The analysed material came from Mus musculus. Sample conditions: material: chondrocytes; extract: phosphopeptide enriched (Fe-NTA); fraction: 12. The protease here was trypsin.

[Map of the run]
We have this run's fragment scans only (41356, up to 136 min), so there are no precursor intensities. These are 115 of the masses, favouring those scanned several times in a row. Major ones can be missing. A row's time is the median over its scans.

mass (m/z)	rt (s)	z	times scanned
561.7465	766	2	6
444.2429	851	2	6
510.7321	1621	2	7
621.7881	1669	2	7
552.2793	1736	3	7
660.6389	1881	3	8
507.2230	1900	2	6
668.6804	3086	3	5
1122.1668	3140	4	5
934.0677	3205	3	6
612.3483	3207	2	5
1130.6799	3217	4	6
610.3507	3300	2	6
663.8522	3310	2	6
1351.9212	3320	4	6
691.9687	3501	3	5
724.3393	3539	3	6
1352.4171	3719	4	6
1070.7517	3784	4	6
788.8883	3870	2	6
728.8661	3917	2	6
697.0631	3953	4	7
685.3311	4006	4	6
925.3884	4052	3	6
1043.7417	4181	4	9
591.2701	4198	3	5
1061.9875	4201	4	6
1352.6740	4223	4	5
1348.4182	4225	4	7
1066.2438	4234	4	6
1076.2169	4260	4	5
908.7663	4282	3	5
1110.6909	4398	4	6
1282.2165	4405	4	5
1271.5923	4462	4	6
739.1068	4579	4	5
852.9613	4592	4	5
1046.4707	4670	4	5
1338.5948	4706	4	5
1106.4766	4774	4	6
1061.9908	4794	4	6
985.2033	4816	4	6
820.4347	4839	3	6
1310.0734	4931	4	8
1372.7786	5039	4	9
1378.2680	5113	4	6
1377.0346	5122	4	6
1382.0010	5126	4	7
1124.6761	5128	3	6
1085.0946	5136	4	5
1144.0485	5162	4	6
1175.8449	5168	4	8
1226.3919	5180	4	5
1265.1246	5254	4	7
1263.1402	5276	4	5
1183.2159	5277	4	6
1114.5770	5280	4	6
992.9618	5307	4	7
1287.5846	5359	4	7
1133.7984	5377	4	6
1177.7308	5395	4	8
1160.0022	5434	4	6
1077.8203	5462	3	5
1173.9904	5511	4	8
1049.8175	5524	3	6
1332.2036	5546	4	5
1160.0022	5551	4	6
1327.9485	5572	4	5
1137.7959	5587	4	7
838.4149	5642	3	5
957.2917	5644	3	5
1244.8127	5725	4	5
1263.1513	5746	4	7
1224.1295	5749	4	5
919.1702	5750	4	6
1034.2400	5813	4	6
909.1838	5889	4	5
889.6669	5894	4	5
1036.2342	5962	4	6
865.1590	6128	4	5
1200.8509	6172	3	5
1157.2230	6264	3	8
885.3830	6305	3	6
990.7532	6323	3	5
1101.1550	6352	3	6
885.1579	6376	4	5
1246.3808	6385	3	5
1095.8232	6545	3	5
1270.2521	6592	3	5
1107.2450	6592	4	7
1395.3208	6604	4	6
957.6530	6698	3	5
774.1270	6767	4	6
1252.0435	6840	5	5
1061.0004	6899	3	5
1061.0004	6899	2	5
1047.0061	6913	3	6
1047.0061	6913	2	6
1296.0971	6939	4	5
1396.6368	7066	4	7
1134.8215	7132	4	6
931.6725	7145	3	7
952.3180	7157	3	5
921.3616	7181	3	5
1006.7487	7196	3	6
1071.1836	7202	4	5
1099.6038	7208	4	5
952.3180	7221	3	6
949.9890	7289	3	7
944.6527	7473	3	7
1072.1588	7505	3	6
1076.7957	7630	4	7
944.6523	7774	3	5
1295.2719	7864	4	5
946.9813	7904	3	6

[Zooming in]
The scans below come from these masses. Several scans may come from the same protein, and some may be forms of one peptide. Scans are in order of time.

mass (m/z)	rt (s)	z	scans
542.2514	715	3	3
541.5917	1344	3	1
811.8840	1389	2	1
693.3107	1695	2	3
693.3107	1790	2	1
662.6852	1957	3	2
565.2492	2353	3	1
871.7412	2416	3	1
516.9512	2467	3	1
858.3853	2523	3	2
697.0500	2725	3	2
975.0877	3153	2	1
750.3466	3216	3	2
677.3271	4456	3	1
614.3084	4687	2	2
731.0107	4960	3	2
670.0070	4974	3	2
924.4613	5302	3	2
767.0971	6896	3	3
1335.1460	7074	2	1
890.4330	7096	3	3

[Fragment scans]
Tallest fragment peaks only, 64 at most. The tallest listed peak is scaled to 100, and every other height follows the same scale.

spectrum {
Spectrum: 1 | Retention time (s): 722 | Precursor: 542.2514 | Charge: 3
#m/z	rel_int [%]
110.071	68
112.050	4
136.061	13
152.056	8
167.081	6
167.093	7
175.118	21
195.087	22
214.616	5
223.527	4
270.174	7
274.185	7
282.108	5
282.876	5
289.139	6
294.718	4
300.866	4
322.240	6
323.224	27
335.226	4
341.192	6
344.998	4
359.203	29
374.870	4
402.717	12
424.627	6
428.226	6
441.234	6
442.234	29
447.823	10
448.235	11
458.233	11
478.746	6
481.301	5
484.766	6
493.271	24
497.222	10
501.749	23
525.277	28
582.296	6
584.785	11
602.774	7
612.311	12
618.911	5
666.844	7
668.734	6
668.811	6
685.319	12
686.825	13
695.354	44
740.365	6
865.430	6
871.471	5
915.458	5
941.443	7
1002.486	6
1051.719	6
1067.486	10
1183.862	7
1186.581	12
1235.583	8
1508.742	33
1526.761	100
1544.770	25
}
Call: (+304.21)-HGSGSGQSPS(+79.97)PSR (prob. 0.99)
Source protein: Hornerin (HRNR, Q86YZ3, Homo sapiens), a common contaminant
Explained peaks:
| m/z | ion |
|---|---|
| 175.12 | y1 |
| 359.20 | y3 |
| 915.46 | b7 |
| 458.23 | b7++ |
| 1002.49 | b8 |
| 501.75 | b8++ |
| 341.19 | y3-H2O |
| 428.23 | y4-H3PO4 |
| 214.62 | y4-H3PO4++ |
| 525.28 | y5-H3PO4 |
| 612.31 | y6-H3PO4 |
| 740.37 | y7-H3PO4 |
| 941.44 | y10-H3PO4 |
| 584.79 | b10-H3PO4++ |
| 110.07 | immonium H |

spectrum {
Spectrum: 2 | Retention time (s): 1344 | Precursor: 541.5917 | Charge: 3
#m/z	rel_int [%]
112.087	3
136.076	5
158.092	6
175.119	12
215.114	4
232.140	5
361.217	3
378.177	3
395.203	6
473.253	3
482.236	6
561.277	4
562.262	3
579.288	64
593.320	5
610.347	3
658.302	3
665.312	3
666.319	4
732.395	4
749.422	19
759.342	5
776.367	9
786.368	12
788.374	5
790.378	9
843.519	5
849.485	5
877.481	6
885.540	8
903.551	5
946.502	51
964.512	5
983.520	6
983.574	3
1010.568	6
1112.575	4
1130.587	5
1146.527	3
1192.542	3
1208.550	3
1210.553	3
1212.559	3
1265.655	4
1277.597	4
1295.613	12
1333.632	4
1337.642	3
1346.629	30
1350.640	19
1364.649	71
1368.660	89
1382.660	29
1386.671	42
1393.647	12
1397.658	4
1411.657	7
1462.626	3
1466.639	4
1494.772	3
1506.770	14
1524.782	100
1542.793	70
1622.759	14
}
Call: (+304.21)-GSGSRQS(+79.97)PSYGR (prob. 0.99)
Source protein: Hornerin (HRNR, Q86YZ3, Homo sapiens), a common contaminant
Explained peaks:
| m/z | ion |
|---|---|
| 175.12 | y1 |
| 232.14 | y2 |
| 395.20 | y3 |
| 482.24 | y4 |
| 579.29 | y5 |
| 593.32 | b4 |
| 749.42 | b5 |
| 877.48 | b6 |
| 158.09 | y1-NH3 |
| 215.11 | y2-NH3 |
| 378.18 | y3-NH3 |
| 561.28 | y5-H2O |
| 562.26 | y5-NH3 |
| 776.37 | y7-H3PO4 |
| 732.40 | b5-NH3 |
| 946.50 | b7-H3PO4 |
| 1130.59 | b9-H3PO4 |
| 1210.55 | b9-H2O |
| 849.49 | a6 |
| 1622.76 | prec |
| 112.09 | immonium R-NH3 |
| 136.08 | immonium Y |

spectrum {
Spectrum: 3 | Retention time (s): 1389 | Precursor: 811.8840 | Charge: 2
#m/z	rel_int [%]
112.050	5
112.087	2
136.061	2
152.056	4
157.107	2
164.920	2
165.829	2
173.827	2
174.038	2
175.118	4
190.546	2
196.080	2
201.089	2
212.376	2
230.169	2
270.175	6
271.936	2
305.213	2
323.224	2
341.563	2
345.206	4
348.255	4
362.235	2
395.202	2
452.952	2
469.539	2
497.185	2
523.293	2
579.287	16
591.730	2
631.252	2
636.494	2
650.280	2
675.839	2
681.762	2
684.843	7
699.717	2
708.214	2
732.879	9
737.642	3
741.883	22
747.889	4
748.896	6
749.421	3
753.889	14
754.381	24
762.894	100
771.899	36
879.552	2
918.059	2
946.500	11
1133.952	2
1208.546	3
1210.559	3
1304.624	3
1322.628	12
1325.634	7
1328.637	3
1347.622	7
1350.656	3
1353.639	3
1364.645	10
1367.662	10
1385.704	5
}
The same neutral mass as scan 2, at another charge. Shared peaks include that scan's b5, y1, y3 and y5.
Call: (+304.21)-GSGSRQS(+79.97)PSYGR (prob. 0.90)
Source protein: Hornerin (HRNR, Q86YZ3, Homo sapiens), a common contaminant
Explained peaks:
| m/z | ion |
|---|---|
| 175.12 | y1 |
| 395.20 | y3 |
| 579.29 | y5 |
| 362.24 | b1 |
| 749.42 | b5 |
| 157.11 | y1-H2O |
| 946.50 | b7-H3PO4 |
| 1210.56 | b9-H2O |
| 675.84 | b11-H3PO4++ |
| 762.89 | prec-H3PO4++ |
| 112.09 | immonium R-NH3 |
| 305.21 | whole tag |

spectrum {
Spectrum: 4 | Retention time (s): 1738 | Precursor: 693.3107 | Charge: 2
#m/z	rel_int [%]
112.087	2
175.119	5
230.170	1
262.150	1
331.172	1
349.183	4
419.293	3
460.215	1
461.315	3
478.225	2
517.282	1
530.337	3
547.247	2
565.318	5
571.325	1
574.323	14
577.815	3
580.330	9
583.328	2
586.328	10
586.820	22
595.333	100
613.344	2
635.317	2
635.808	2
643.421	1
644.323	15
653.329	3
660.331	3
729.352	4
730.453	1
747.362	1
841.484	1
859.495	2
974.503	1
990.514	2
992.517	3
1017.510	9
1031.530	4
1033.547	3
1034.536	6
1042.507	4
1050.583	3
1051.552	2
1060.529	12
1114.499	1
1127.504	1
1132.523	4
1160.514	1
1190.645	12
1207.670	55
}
Call: (+304.21)-RS(+79.97)ISES(+79.97)SR (prob. 0.75); else (+304.21)-RS(+79.97)IS(+79.97)ESSR (prob. 0.10); else (+304.21)-RS(+79.97)ISESS(+79.97)R (prob. 0.05)
Localization is not certain.
Source protein: Pinin (Pnn, O35691)
Explained peaks under the best match:
| m/z | ion |
|---|---|
| 175.12 | y1 |
| 262.15 | y2 |
| 461.32 | b1 |
| 331.17 | y3-H3PO4 |
| 460.22 | y4-H3PO4 |
| 547.25 | y5-H3PO4 |
| 660.33 | y6-H3PO4 |
| 530.34 | b2-H3PO4 |
| 643.42 | b3-H3PO4 |
| 730.45 | b4-H3PO4 |
| 859.50 | b5-H3PO4 |
| 644.32 | prec-H3PO4++ |
| 112.09 | immonium R-NH3 |

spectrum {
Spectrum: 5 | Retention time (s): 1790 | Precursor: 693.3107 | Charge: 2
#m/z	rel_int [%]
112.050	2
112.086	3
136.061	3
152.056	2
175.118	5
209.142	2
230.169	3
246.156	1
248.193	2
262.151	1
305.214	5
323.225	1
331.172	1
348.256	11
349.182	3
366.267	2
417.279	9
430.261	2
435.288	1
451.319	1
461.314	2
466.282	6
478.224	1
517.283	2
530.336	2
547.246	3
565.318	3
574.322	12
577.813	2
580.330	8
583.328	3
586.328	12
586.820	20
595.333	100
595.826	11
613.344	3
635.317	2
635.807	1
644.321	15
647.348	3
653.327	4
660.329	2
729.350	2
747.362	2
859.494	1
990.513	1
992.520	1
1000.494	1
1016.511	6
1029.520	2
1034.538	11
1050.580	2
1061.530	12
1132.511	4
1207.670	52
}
Call: (+304.21)-RS(+79.97)IS(+79.97)ESSR (prob. 0.55); else (+304.21)-RS(+79.97)ISES(+79.97)SR (prob. 0.30)
Localization is not certain.
Source protein: Pinin (Pnn, O35691)
Explained peaks under the best match:
| m/z | ion |
|---|---|
| 175.12 | y1 |
| 262.15 | y2 |
| 349.18 | y3 |
| 478.22 | y4 |
| 461.31 | b1 |
| 331.17 | y3-H2O |
| 547.25 | y5-H3PO4 |
| 660.33 | y6-H3PO4 |
| 530.34 | b2-H3PO4 |
| 644.32 | prec-H3PO4++ |
| 112.09 | immonium R-NH3 |
| 305.21 | whole tag |

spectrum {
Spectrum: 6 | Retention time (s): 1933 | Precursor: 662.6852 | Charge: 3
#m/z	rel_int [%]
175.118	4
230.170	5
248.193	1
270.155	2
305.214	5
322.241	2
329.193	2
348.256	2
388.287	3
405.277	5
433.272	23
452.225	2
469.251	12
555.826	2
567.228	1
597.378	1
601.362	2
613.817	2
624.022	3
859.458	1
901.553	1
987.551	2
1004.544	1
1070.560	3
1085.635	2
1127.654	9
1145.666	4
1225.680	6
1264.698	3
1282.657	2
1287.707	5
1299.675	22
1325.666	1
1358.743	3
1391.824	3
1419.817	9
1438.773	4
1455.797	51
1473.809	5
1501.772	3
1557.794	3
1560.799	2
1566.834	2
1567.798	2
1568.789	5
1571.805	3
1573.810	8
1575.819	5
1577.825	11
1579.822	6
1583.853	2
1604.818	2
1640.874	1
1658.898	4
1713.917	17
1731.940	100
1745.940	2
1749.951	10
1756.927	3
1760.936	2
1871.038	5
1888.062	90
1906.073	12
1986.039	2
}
Call: (+304.21)-QPAGSNQK(+304.21)PQS(+79.97)R (prob. 0.99)
Source protein: Nucleolar and coiled-body phosphoprotein 1 (Nolc1, E9Q5C9)
Explained peaks:
| m/z | ion |
|---|---|
| 175.12 | y1 |
| 567.23 | y4 |
| 433.27 | b1 |
| 601.36 | b3 |
| 859.46 | b6 |
| 1419.82 | b8 |
| 469.25 | y4-H3PO4 |
| 901.55 | y5-H3PO4 |
| 1287.71 | y9-H3PO4 |
| 1358.74 | y10-H3PO4 |
| 1455.80 | y11-H3PO4 |
| 405.28 | a1 |
| 1391.82 | a8 |
| 1986.04 | prec |
| 305.21 | whole tag |

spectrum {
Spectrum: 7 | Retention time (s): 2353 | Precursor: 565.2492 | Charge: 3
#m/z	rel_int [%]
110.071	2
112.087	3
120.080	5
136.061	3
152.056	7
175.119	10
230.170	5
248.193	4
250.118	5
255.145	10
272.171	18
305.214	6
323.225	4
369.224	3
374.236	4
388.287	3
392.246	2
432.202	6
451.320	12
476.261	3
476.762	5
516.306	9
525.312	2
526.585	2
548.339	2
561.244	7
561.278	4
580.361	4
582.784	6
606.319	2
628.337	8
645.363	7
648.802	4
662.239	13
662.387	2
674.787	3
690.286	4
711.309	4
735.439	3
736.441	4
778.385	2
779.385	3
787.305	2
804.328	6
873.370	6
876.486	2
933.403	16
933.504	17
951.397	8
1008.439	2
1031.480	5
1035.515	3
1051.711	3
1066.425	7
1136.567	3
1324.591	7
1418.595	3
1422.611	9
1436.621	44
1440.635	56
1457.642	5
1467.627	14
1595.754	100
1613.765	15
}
Call: (+304.21)-S(+79.97)RDFNEEC(+57.02)PR (prob. 0.99)
Source protein: Scaffold protein ILK (Ilk, O55222)
Explained peaks:
| m/z | ion |
|---|---|
| 175.12 | y1 |
| 272.17 | y2 |
| 432.20 | y3 |
| 561.24 | y4 |
| 690.29 | y5 |
| 804.33 | y6 |
| 951.40 | y7 |
| 1066.43 | y8 |
| 255.15 | y2-NH3 |
| 787.31 | y6-NH3 |
| 645.36 | b3-H3PO4 |
| 1035.52 | b6-H3PO4 |
| 582.78 | b7-H3PO4++ |
| 1324.59 | b8-H3PO4 |
| 112.09 | immonium R-NH3 |
| 120.08 | immonium F |
| 305.21 | whole tag |

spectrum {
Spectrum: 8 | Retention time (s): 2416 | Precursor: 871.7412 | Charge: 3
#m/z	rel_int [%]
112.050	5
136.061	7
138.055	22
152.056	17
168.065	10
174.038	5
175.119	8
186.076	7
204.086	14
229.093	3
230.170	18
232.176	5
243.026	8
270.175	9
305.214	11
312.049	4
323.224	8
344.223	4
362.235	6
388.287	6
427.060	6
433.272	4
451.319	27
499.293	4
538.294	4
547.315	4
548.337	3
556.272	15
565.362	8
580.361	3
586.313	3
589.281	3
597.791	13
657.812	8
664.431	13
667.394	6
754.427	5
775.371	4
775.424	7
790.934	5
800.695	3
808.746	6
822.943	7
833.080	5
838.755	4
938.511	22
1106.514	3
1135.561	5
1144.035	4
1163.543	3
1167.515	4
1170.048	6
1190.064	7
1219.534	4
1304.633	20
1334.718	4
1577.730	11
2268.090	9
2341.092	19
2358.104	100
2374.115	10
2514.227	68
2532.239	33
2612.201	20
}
Call: (+304.21)-GAGGVESGRC(+57.02)S(+79.97)GSEPSSSEK(+304.21) (prob. 0.50); else (+304.21)-GAGGVESGRC(+57.02)SGS(+79.97)EPSSSEK(+304.21) (prob. 0.45)
Localization is not certain.
Source protein: Microspherule protein 1 (Mcrs1, Q99L90)
Explained peaks under the best match:
| m/z | ion |
|---|---|
| 451.32 | y1 |
| 580.36 | y2 |
| 667.39 | y3 |
| 754.43 | y4 |
| 938.51 | y6 |
| 362.24 | b1 |
| 433.27 | b2 |
| 547.32 | b4 |
| 775.42 | b6 |
| 538.29 | b9++ |
| 597.79 | y9-NH3++ |
| 1304.63 | b11-H3PO4 |
| 1577.73 | b14-H3PO4 |
| 305.21 | whole tag |

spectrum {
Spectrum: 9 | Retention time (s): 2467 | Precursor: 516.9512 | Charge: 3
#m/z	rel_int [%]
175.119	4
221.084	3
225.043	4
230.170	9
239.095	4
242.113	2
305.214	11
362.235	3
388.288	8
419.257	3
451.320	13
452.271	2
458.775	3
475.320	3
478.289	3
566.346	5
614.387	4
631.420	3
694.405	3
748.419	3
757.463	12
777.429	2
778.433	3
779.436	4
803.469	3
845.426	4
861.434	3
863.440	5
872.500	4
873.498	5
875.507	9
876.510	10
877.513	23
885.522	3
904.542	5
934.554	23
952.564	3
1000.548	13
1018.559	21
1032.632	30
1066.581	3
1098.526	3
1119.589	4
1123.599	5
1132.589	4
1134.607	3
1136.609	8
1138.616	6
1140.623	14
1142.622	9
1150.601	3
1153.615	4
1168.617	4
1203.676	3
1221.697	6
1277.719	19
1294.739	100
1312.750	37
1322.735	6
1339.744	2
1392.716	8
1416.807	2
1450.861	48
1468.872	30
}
Call: (+304.21)-GLRGS(+79.97)QDK(+304.21) (prob. 0.90)
Source protein: Mismatch repair endonuclease PMS2 (Pms2, P54279)
Explained peaks:
| m/z | ion |
|---|---|
| 451.32 | y1 |
| 566.35 | y2 |
| 694.41 | y3 |
| 362.24 | b1 |
| 475.32 | b2 |
| 631.42 | b3 |
| 1098.53 | b7 |
| 757.46 | b5-H3PO4 |
| 885.52 | b6-H3PO4 |
| 1000.55 | b7-H3PO4 |
| 305.21 | whole tag |

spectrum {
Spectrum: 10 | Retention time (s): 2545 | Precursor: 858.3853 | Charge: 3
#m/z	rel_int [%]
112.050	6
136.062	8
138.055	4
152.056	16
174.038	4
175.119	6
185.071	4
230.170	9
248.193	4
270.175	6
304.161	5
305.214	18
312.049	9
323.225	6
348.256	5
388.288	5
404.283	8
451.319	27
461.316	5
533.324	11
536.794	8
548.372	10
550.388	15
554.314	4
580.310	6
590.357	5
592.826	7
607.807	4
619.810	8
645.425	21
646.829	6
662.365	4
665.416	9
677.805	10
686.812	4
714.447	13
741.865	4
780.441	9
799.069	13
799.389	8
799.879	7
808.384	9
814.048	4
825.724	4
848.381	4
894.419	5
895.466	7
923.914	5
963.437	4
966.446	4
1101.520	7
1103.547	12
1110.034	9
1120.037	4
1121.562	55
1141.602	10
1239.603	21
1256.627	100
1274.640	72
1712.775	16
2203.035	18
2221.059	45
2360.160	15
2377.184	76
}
Call: (+304.21)-RES(+79.97)RQES(+79.97)DPEDDDVK(+304.21) (prob. 0.99)
Source protein: Pinin (Pnn, O35691)
Explained peaks:
| m/z | ion |
|---|---|
| 451.32 | y1 |
| 550.39 | y2 |
| 665.42 | y3 |
| 780.44 | y4 |
| 895.47 | y5 |
| 1121.56 | y7 |
| 461.32 | b1 |
| 590.36 | b2 |
| 1103.55 | y7-H2O |
| 536.79 | b6-H3PO4++ |
| 677.81 | b8-H3PO4++ |
| 825.72 | prec-H3PO4+++ |
| 305.21 | whole tag |

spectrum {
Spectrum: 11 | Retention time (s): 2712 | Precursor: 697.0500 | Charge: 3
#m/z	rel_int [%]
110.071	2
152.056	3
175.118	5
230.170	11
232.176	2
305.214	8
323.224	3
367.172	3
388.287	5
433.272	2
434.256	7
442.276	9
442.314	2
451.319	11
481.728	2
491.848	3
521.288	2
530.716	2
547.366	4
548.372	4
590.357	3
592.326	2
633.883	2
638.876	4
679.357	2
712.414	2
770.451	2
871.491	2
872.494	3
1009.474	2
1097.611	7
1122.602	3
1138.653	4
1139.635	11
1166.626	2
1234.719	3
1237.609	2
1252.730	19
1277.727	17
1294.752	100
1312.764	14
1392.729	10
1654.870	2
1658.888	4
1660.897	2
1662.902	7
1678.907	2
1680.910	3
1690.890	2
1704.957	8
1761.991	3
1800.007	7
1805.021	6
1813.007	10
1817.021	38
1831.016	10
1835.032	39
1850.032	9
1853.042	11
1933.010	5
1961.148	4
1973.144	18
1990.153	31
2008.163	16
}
Call: (+304.21)-ESASS(+79.97)SSSVK(+304.21)K(+304.21) (prob. 0.25); else (+304.21)-ESASSSSS(+79.97)VK(+304.21)K(+304.21) (prob. 0.20); else (+304.21)-ESASSS(+79.97)SSVK(+304.21)K(+304.21) (prob. 0.20); else (+304.21)-ESASSSS(+79.97)SVK(+304.21)K(+304.21) (prob. 0.20)
Localization is not certain.
Source protein: DNA methyltransferase 1-associated protein 1 (Dmap1, Q9JI44)
Explained peaks under the best match:
| m/z | ion |
|---|---|
| 451.32 | y1 |
| 442.31 | y2++ |
| 491.85 | y3++ |
| 434.26 | b1 |
| 521.29 | b2 |
| 592.33 | b3 |
| 679.36 | b4 |
| 1009.47 | b8-H3PO4 |
| 305.21 | whole tag |

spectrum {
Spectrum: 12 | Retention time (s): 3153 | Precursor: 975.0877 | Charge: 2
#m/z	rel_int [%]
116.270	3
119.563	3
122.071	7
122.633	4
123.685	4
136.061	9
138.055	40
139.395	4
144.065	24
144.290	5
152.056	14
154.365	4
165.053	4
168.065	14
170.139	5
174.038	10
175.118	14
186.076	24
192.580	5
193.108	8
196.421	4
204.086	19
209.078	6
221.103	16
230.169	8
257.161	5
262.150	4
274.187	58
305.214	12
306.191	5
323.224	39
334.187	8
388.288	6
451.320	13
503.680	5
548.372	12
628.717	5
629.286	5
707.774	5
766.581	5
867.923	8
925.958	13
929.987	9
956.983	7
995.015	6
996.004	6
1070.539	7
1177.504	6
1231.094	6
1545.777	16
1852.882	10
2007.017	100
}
Call: not identified

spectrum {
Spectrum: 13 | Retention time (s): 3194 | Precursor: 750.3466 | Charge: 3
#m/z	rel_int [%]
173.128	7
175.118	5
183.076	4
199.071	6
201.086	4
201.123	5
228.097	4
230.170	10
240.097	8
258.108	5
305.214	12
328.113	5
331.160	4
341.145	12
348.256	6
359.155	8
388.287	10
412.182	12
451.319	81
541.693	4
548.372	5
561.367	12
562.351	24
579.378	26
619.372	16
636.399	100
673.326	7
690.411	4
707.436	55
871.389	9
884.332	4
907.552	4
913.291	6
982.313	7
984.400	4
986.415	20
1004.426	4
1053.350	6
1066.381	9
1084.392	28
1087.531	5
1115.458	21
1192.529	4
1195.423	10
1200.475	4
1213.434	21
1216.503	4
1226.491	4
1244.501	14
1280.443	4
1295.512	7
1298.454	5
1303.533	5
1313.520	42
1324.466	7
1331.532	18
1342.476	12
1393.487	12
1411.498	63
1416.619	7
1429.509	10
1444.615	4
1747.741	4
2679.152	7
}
Call: (+42.01)-ASGTASRS(+79.97)EDEESLAGQK(+304.21) (prob. 0.95)
Source protein: Microspherule protein 1 (Mcrs1, Q99L90)
Explained peaks:
| m/z | ion |
|---|---|
| 451.32 | y1 |
| 579.38 | y2 |
| 636.40 | y3 |
| 707.44 | y4 |
| 907.55 | y6 |
| 201.09 | b2 |
| 258.11 | b3 |
| 359.16 | b4 |
| 673.33 | b7 |
| 1084.39 | b10 |
| 1213.43 | b11 |
| 1342.48 | b12 |
| 1429.51 | b13 |
| 561.37 | y2-H2O |
| 562.35 | y2-NH3 |
| 619.37 | y3-NH3 |
| 690.41 | y4-NH3 |
| 183.08 | b2-H2O |
| 240.10 | b3-H2O |
| 341.15 | b4-H2O |
| 412.18 | b5-H2O |
| 871.39 | b9-H3PO4 |
| 986.42 | b10-H3PO4 |
| 1066.38 | b10-H2O |
| 1115.46 | b11-H3PO4 |
| 1195.42 | b11-H2O |
| 1244.50 | b12-H3PO4 |
| 1324.47 | b12-H2O |
| 1331.53 | b13-H3PO4 |
| 1411.50 | b13-H2O |
| 1444.62 | b14-H3PO4 |
| 331.16 | a4 |
| 173.13 | SL-CO internal |
| 201.12 | SL internal |
| 305.21 | whole tag |

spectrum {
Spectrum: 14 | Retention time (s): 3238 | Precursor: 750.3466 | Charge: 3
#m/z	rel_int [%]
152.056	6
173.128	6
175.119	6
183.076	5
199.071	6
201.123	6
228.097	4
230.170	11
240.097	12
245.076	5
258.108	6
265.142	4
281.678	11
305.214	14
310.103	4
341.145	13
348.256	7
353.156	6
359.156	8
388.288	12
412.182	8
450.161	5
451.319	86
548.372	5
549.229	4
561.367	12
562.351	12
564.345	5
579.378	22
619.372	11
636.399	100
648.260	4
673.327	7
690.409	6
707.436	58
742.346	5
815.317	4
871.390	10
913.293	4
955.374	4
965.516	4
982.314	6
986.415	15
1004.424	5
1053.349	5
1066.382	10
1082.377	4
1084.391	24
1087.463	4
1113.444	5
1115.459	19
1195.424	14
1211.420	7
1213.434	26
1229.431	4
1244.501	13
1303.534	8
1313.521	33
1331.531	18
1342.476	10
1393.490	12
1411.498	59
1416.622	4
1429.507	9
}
The same precursor as scan 13. Shared peaks include scan 13's b10, b11, b12, b13, y1, y2, y3 and y4.
Call: (+42.01)-ASGTASRS(+79.97)EDEESLAGQK(+304.21) (prob. 0.90); else (+42.01)-ASGTAS(+79.97)RSEDEESLAGQK(+304.21) (prob. 0.05)
Localization is not certain.
Source protein: Microspherule protein 1 (Mcrs1, Q99L90)
Explained peaks under the best match:
| m/z | ion |
|---|---|
| 451.32 | y1 |
| 579.38 | y2 |
| 636.40 | y3 |
| 707.44 | y4 |
| 258.11 | b3 |
| 359.16 | b4 |
| 673.33 | b7 |
| 1084.39 | b10 |
| 1213.43 | b11 |
| 1342.48 | b12 |
| 1429.51 | b13 |
| 561.37 | y2-H2O |
| 562.35 | y2-NH3 |
| 281.68 | y2-NH3++ |
| 619.37 | y3-NH3 |
| 690.41 | y4-NH3 |
| 183.08 | b2-H2O |
| 240.10 | b3-H2O |
| 341.15 | b4-H2O |
| 412.18 | b5-H2O |
| 742.35 | b8-H3PO4 |
| 871.39 | b9-H3PO4 |
| 986.42 | b10-H3PO4 |
| 1066.38 | b10-H2O |
| 1115.46 | b11-H3PO4 |
| 1195.42 | b11-H2O |
| 1244.50 | b12-H3PO4 |
| 1331.53 | b13-H3PO4 |
| 1411.50 | b13-H2O |
| 173.13 | SL-CO internal |
| 201.12 | SL internal |
| 245.08 | ED internal |
| 305.21 | whole tag |

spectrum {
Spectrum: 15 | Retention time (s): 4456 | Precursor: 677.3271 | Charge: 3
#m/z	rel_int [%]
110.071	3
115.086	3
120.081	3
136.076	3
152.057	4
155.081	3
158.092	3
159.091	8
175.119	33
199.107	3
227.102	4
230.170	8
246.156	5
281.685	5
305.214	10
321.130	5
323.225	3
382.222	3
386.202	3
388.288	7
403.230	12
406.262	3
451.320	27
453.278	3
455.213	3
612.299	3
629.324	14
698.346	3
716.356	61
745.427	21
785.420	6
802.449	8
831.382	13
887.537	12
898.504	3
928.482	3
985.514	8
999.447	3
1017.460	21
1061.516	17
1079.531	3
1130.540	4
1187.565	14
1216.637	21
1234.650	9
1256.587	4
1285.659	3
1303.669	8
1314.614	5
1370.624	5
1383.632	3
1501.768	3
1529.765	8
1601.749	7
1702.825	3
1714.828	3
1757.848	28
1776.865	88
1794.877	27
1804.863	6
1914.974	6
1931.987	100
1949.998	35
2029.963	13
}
Call: (+304.21)-TRNS(+79.97)GIWDSPELDR (prob. 0.99)
Source protein: Rho guanine nucleotide exchange factor 11 (Arhgef11, Q68FM7)
Explained peaks:
| m/z | ion |
|---|---|
| 175.12 | y1 |
| 403.23 | y3 |
| 629.32 | y5 |
| 716.36 | y6 |
| 831.38 | y7 |
| 1017.46 | y8 |
| 1130.54 | y9 |
| 1187.57 | y10 |
| 406.26 | b1 |
| 281.69 | b2++ |
| 1314.61 | b8 |
| 158.09 | y1-NH3 |
| 386.20 | y3-NH3 |
| 612.30 | y5-NH3 |
| 698.35 | y6-H2O |
| 999.45 | y8-H2O |
| 1256.59 | y11-H3PO4 |
| 1370.62 | y12-H3PO4 |
| 745.43 | b4-H3PO4 |
| 802.45 | b5-H3PO4 |
| 1216.64 | b8-H3PO4 |
| 1303.67 | b9-H3PO4 |
| 1383.63 | b9-H2O |
| 1529.77 | b11-H3PO4 |
| 2029.96 | prec |
| 199.11 | PE-CO internal |
| 227.10 | PE internal |
| 455.21 | PELD internal |
| 159.09 | immonium W |
| 305.21 | whole tag |

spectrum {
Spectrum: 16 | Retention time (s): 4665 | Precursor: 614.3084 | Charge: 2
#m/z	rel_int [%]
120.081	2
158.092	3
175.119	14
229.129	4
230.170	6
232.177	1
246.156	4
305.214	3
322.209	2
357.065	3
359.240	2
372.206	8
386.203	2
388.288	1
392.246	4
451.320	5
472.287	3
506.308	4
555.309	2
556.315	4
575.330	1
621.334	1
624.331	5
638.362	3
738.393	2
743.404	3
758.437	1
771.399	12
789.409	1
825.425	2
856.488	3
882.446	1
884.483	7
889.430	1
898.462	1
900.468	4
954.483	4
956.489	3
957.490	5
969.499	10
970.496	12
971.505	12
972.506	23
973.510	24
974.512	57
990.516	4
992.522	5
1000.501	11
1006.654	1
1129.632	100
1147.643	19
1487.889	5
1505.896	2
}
Call: (+304.21)-SYS(+79.97)FIAR (prob. 0.99)
Source protein: Calcium homeostasis endoplasmic reticulum protein (Cherp, Q8CGZ0)
Explained peaks:
| m/z | ion |
|---|---|
| 175.12 | y1 |
| 246.16 | y2 |
| 359.24 | y3 |
| 506.31 | y4 |
| 392.25 | b1 |
| 555.31 | b2 |
| 158.09 | y1-NH3 |
| 229.13 | y2-NH3 |
| 575.33 | y5-H3PO4 |
| 738.39 | y6-H3PO4 |
| 624.33 | b3-H3PO4 |
| 771.40 | b4-H3PO4 |
| 884.48 | b5-H3PO4 |
| 120.08 | immonium F |
| 305.21 | whole tag |

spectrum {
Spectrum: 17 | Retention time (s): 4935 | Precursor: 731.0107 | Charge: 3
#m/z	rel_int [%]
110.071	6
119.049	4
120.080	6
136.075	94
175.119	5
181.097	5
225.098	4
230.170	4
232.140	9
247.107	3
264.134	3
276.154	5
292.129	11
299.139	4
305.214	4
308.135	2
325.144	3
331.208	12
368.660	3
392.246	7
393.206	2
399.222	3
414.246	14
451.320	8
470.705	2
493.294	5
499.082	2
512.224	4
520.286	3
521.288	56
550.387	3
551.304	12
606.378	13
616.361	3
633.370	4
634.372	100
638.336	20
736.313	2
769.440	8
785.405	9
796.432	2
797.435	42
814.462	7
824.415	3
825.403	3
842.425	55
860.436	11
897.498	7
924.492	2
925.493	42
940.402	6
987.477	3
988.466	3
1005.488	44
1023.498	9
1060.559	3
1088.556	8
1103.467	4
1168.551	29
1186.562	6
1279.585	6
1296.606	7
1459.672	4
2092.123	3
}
Call: (+304.21)-SEIYQYYGFSHT(+79.97)VGR (prob. 0.99)
Source protein: Transient receptor potential cation channel subfamily V member 4 (Trpv4, Q9EPK8)
Explained peaks:
| m/z | ion |
|---|---|
| 175.12 | y1 |
| 232.14 | y2 |
| 331.21 | y3 |
| 512.22 | y4 |
| 325.14 | y5++ |
| 736.31 | y6 |
| 368.66 | y6++ |
| 940.40 | y8 |
| 470.71 | y8++ |
| 1103.47 | y9 |
| 392.25 | b1 |
| 521.29 | b2 |
| 634.37 | b3 |
| 797.44 | b4 |
| 925.49 | b5 |
| 1088.56 | b6 |
| 414.25 | y4-H3PO4 |
| 551.30 | y5-H3PO4 |
| 276.15 | y5-H3PO4++ |
| 638.34 | y6-H3PO4 |
| 785.41 | y7-H3PO4 |
| 393.21 | y7-H3PO4++ |
| 842.43 | y8-H3PO4 |
| 1005.49 | y9-H3PO4 |
| 1168.55 | y10-H3PO4 |
| 1296.61 | y11-H3PO4 |
| 1459.67 | y12-H3PO4 |
| 616.36 | b3-H2O |
| 493.29 | a2 |
| 606.38 | a3 |
| 769.44 | a4 |
| 897.50 | a5 |
| 1060.56 | a6 |
| 225.10 | SH internal |
| 264.13 | YQ-CO internal |
| 292.13 | YQ internal |
| 110.07 | immonium H |
| 120.08 | immonium F |
| 136.08 | immonium Y |
| 305.21 | whole tag |

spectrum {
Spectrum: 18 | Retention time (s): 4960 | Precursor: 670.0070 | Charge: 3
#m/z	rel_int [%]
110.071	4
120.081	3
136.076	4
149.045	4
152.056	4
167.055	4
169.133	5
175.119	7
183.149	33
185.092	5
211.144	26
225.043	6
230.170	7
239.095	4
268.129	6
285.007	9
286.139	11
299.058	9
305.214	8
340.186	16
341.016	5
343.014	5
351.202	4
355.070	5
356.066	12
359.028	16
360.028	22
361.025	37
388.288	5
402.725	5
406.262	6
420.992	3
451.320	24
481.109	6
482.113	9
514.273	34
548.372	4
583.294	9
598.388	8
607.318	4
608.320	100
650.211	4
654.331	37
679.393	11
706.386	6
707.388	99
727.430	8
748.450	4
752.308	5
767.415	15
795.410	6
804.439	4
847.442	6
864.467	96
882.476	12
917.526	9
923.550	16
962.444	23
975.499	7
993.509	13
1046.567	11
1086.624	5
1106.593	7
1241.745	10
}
Call: (+304.21)-TSDVPLEPLAS(+79.97)PNQR (prob. 0.99)
Source protein: Family with sequence similarity 171, member A1 (Fam171a1, A2ATK9)
Explained peaks:
| m/z | ion |
|---|---|
| 175.12 | y1 |
| 514.27 | y4 |
| 752.31 | y6 |
| 962.44 | y8 |
| 406.26 | b1 |
| 608.32 | b3 |
| 707.39 | b4 |
| 804.44 | b5 |
| 917.53 | b6 |
| 1046.57 | b7 |
| 583.29 | y5-H3PO4 |
| 654.33 | y6-H3PO4 |
| 767.42 | y7-H3PO4 |
| 864.47 | y8-H3PO4 |
| 993.51 | y9-H3PO4 |
| 1106.59 | y10-H3PO4 |
| 679.39 | a4 |
| 183.15 | PL-CO internal |
| 211.14 | PL internal |
| 340.19 | PLE internal |
| 305.21 | whole tag |

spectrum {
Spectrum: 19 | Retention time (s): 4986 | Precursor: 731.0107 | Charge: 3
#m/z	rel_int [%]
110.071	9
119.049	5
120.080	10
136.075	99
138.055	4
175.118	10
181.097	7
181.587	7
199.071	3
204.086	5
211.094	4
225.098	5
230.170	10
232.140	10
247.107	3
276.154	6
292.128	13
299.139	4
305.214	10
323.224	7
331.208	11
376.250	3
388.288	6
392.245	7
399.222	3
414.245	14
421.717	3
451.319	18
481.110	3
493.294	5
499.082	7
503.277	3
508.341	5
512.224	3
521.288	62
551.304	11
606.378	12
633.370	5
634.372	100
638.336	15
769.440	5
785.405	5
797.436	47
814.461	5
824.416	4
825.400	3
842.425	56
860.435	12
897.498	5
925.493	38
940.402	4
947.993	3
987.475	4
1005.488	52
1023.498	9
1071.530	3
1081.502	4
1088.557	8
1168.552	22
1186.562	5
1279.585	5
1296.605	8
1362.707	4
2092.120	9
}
Same precursor as scan 17. Shared peaks include that scan's b4, b5, b6, y1, y2, y3, y4 and y8.
Call: (+304.21)-SEIYQYYGFSHT(+79.97)VGR (prob. 0.99)
Source protein: Transient receptor potential cation channel subfamily V member 4 (Trpv4, Q9EPK8)
Explained peaks:
| m/z | ion |
|---|---|
| 175.12 | y1 |
| 232.14 | y2 |
| 331.21 | y3 |
| 512.22 | y4 |
| 940.40 | y8 |
| 392.25 | b1 |
| 521.29 | b2 |
| 634.37 | b3 |
| 797.44 | b4 |
| 925.49 | b5 |
| 1088.56 | b6 |
| 414.25 | y4-H3PO4 |
| 551.30 | y5-H3PO4 |
| 276.15 | y5-H3PO4++ |
| 638.34 | y6-H3PO4 |
| 785.41 | y7-H3PO4 |
| 842.43 | y8-H3PO4 |
| 421.72 | y8-H3PO4++ |
| 1005.49 | y9-H3PO4 |
| 1168.55 | y10-H3PO4 |
| 1296.61 | y11-H3PO4 |
| 503.28 | b2-H2O |
| 1071.53 | b6-NH3 |
| 493.29 | a2 |
| 606.38 | a3 |
| 769.44 | a4 |
| 897.50 | a5 |
| 225.10 | SH internal |
| 292.13 | YQ internal |
| 110.07 | immonium H |
| 120.08 | immonium F |
| 136.08 | immonium Y |
| 305.21 | whole tag |

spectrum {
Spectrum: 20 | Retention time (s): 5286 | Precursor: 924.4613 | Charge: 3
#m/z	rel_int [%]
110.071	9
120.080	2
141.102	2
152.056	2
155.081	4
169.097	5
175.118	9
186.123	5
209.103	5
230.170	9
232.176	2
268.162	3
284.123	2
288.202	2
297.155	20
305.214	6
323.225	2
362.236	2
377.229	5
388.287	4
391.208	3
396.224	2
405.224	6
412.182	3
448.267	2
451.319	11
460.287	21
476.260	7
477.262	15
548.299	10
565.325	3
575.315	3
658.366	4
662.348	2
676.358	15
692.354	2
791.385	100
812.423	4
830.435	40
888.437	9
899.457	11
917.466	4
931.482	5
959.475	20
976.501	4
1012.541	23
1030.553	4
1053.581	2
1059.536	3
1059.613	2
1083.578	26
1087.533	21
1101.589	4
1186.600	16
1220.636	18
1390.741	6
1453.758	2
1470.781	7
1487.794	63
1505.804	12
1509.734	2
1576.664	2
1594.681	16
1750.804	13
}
Call: (+304.21)-GDAQDPAQVPGLHALS(+79.97)PASDATLR (prob. 0.99)
Source protein: Growth factor receptor-bound protein 14 (Grb14, Q9JLM9)
Explained peaks:
| m/z | ion |
|---|---|
| 175.12 | y1 |
| 288.20 | y2 |
| 460.29 | y4 |
| 575.32 | y5 |
| 662.35 | y6 |
| 830.44 | y8 |
| 362.24 | b1 |
| 477.26 | b2 |
| 548.30 | b3 |
| 676.36 | b4 |
| 791.39 | b5 |
| 888.44 | b6 |
| 959.48 | b7 |
| 1087.53 | b8 |
| 1186.60 | b9 |
| 1453.76 | b12 |
| 186.12 | y3-H2O++ |
| 812.42 | y8-H2O |
| 899.46 | y9-H3PO4 |
| 1012.54 | y10-H3PO4 |
| 1083.58 | y11-H3PO4 |
| 1220.64 | y12-H3PO4 |
| 1390.74 | y14-H3PO4 |
| 1487.79 | y15-H3PO4 |
| 931.48 | a7 |
| 1059.54 | a8 |
| 141.10 | PA-CO internal |
| 155.08 | PG internal |
| 169.10 | PA internal |
| 209.10 | HA internal |
| 284.12 | DPA internal |
| 297.16 | PAQ internal |
| 396.22 | PAQV internal |
| 405.22 | PGLH internal |
| 412.18 | AQDP internal |
| 476.26 | PGLHA internal |
| 110.07 | immonium H |
| 305.21 | whole tag |

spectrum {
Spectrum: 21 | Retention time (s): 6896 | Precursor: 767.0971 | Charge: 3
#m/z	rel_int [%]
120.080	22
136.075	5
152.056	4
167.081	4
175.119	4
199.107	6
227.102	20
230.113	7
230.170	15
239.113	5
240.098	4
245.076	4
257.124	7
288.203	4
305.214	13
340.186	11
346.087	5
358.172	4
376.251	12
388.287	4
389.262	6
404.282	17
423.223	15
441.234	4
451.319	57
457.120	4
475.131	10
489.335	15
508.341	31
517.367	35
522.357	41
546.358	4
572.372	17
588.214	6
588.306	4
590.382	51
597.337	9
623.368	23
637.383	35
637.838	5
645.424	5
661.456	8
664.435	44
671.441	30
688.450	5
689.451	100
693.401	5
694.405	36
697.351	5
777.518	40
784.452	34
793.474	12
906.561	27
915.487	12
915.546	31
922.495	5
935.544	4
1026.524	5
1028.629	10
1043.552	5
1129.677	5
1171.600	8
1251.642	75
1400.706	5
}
Call: (+304.21)-VIFLEDDDIAAVADGK(+304.21) (prob. 0.99)
Source protein: Glutamine--fructose-6-phosphate aminotransferase [isomerizing] 2 (Gfpt2, Q9Z2Z9)
Explained peaks:
| m/z | ion |
|---|---|
| 451.32 | y1 |
| 508.34 | y2 |
| 623.37 | y3 |
| 694.41 | y4 |
| 793.47 | y5 |
| 935.54 | y7 |
| 404.28 | b1 |
| 517.37 | b2 |
| 664.44 | b3 |
| 777.52 | b4 |
| 906.56 | b5 |
| 1251.64 | b8 |
| 245.08 | ED internal |
| 346.09 | DDD internal |
| 475.13 | EDDD internal |
| 120.08 | immonium F |
| 305.21 | whole tag |

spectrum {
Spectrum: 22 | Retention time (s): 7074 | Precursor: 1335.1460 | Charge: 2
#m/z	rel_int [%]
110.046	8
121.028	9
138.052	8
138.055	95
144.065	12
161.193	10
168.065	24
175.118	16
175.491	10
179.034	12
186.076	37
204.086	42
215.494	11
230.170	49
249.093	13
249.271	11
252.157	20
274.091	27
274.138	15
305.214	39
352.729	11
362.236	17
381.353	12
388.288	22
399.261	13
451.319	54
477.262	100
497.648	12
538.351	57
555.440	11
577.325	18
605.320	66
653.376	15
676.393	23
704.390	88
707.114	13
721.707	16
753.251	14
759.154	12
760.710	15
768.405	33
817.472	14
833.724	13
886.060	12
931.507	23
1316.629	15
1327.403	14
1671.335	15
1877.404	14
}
Call: (+304.21)-GDQVLNFS(+79.97)DAEDLIDDSK(+304.21) (prob. 0.99)
Source protein: Microspherule protein 1 (Mcrs1, Q99L90)
Explained peaks:
| m/z | ion |
|---|---|
| 451.32 | y1 |
| 538.35 | y2 |
| 653.38 | y3 |
| 768.41 | y4 |
| 362.24 | b1 |
| 477.26 | b2 |
| 605.32 | b3 |
| 704.39 | b4 |
| 817.47 | b5 |
| 931.51 | b6 |
| 577.33 | a3 |
| 676.39 | a4 |
| 305.21 | whole tag |

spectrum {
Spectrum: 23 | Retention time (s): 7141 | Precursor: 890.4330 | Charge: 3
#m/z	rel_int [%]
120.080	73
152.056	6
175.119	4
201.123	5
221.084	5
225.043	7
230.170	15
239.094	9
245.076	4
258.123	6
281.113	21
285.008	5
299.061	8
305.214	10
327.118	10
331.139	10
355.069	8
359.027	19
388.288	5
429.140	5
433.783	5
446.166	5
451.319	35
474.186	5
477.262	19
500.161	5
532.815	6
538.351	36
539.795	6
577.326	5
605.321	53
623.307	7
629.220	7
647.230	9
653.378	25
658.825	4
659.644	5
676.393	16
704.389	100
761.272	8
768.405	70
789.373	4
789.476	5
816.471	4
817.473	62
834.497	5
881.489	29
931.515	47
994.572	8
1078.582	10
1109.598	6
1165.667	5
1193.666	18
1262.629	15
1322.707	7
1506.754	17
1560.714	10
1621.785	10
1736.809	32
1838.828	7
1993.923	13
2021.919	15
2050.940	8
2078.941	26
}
Same neutral mass as scan 22, at another charge. The peaks in common include scan 22's b3, b4, b5, b6, y1, y2, y3 and y4.
Call: (+304.21)-GDQVLNFS(+79.97)DAEDLIDDSK(+304.21) (prob. 0.99)
Source protein: Microspherule protein 1 (Mcrs1, Q99L90)
Explained peaks:
| m/z | ion |
|---|---|
| 451.32 | y1 |
| 538.35 | y2 |
| 653.38 | y3 |
| 768.41 | y4 |
| 881.49 | y5 |
| 994.57 | y6 |
| 1109.60 | y7 |
| 477.26 | b2 |
| 605.32 | b3 |
| 704.39 | b4 |
| 817.47 | b5 |
| 931.52 | b6 |
| 1078.58 | b7 |
| 1262.63 | b9-H3PO4 |
| 577.33 | a3 |
| 676.39 | a4 |
| 789.48 | a5 |
| 245.08 | ED internal |
| 120.08 | immonium F |
| 305.21 | whole tag |

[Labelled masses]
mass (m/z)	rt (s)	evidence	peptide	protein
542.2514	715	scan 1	(+304.21)-HGSGSGQSPS(+79.97)PSR	HRNR of Homo sapiens, a contaminant
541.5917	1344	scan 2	(+304.21)-GSGSRQS(+79.97)PSYGR	HRNR of Homo sapiens, a contaminant
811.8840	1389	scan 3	(+304.21)-GSGSRQS(+79.97)PSYGR	HRNR of Homo sapiens, a contaminant
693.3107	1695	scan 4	(+304.21)-RS(+79.97)ISES(+79.97)SR (site uncertain)	Pnn
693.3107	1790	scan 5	(+304.21)-RS(+79.97)IS(+79.97)ESSR (site uncertain)	Pnn
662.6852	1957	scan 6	(+304.21)-QPAGSNQK(+304.21)PQS(+79.97)R	Nolc1
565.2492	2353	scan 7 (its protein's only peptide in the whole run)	(+304.21)-S(+79.97)RDFNEEC(+57.02)PR	Ilk (rests on one peptide)
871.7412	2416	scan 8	(+304.21)-GAGGVESGRC(+57.02)S(+79.97)GSEPSSSEK(+304.21) (site uncertain)	Mcrs1
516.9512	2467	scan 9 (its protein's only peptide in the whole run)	(+304.21)-GLRGS(+79.97)QDK(+304.21)	Pms2 (rests on one peptide)
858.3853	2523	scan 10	(+304.21)-RES(+79.97)RQES(+79.97)DPEDDDVK(+304.21)	Pnn
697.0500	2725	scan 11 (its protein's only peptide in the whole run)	(+304.21)-ESASS(+79.97)SSSVK(+304.21)K(+304.21) (site uncertain)	Dmap1 (rests on one peptide)
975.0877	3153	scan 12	unknown	-
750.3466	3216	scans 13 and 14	(+42.01)-ASGTASRS(+79.97)EDEESLAGQK(+304.21)	Mcrs1
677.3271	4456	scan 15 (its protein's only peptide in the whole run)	(+304.21)-TRNS(+79.97)GIWDSPELDR	Arhgef11 (rests on one peptide)
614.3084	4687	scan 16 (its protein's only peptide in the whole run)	(+304.21)-SYS(+79.97)FIAR	Cherp (rests on one peptide)
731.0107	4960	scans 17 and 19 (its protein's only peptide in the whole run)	(+304.21)-SEIYQYYGFSHT(+79.97)VGR	Trpv4 (rests on one peptide)
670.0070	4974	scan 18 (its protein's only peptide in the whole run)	(+304.21)-TSDVPLEPLAS(+79.97)PNQR	Fam171a1 (rests on one peptide)
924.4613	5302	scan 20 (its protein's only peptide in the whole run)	(+304.21)-GDAQDPAQVPGLHALS(+79.97)PASDATLR	Grb14 (rests on one peptide)
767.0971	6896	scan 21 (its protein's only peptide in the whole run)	(+304.21)-VIFLEDDDIAAVADGK(+304.21)	Gfpt2 (rests on one peptide)
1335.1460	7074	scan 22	(+304.21)-GDQVLNFS(+79.97)DAEDLIDDSK(+304.21)	Mcrs1
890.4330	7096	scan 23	(+304.21)-GDQVLNFS(+79.97)DAEDLIDDSK(+304.21)	Mcrs1

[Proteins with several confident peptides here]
- Scans 1, 2 and 3: 2 peptides of Hornerin (HRNR, Q86YZ3, Homo sapiens), a common contaminant. These scans cover residues 533-545 and 1132-1143 of its 2850 residues.
- Scans 4, 5 and 10: 2 peptides of Pinin (Pnn, O35691). These scans cover residues 94-108 and 697-704 of its 725 residues.
- Scans 8, 13, 14, 22 and 23: 3 peptides of Microspherule protein 1 (Mcrs1, Q99L90). These scans cover residues 15-32, 75-94 and 275-292 of its 462 residues.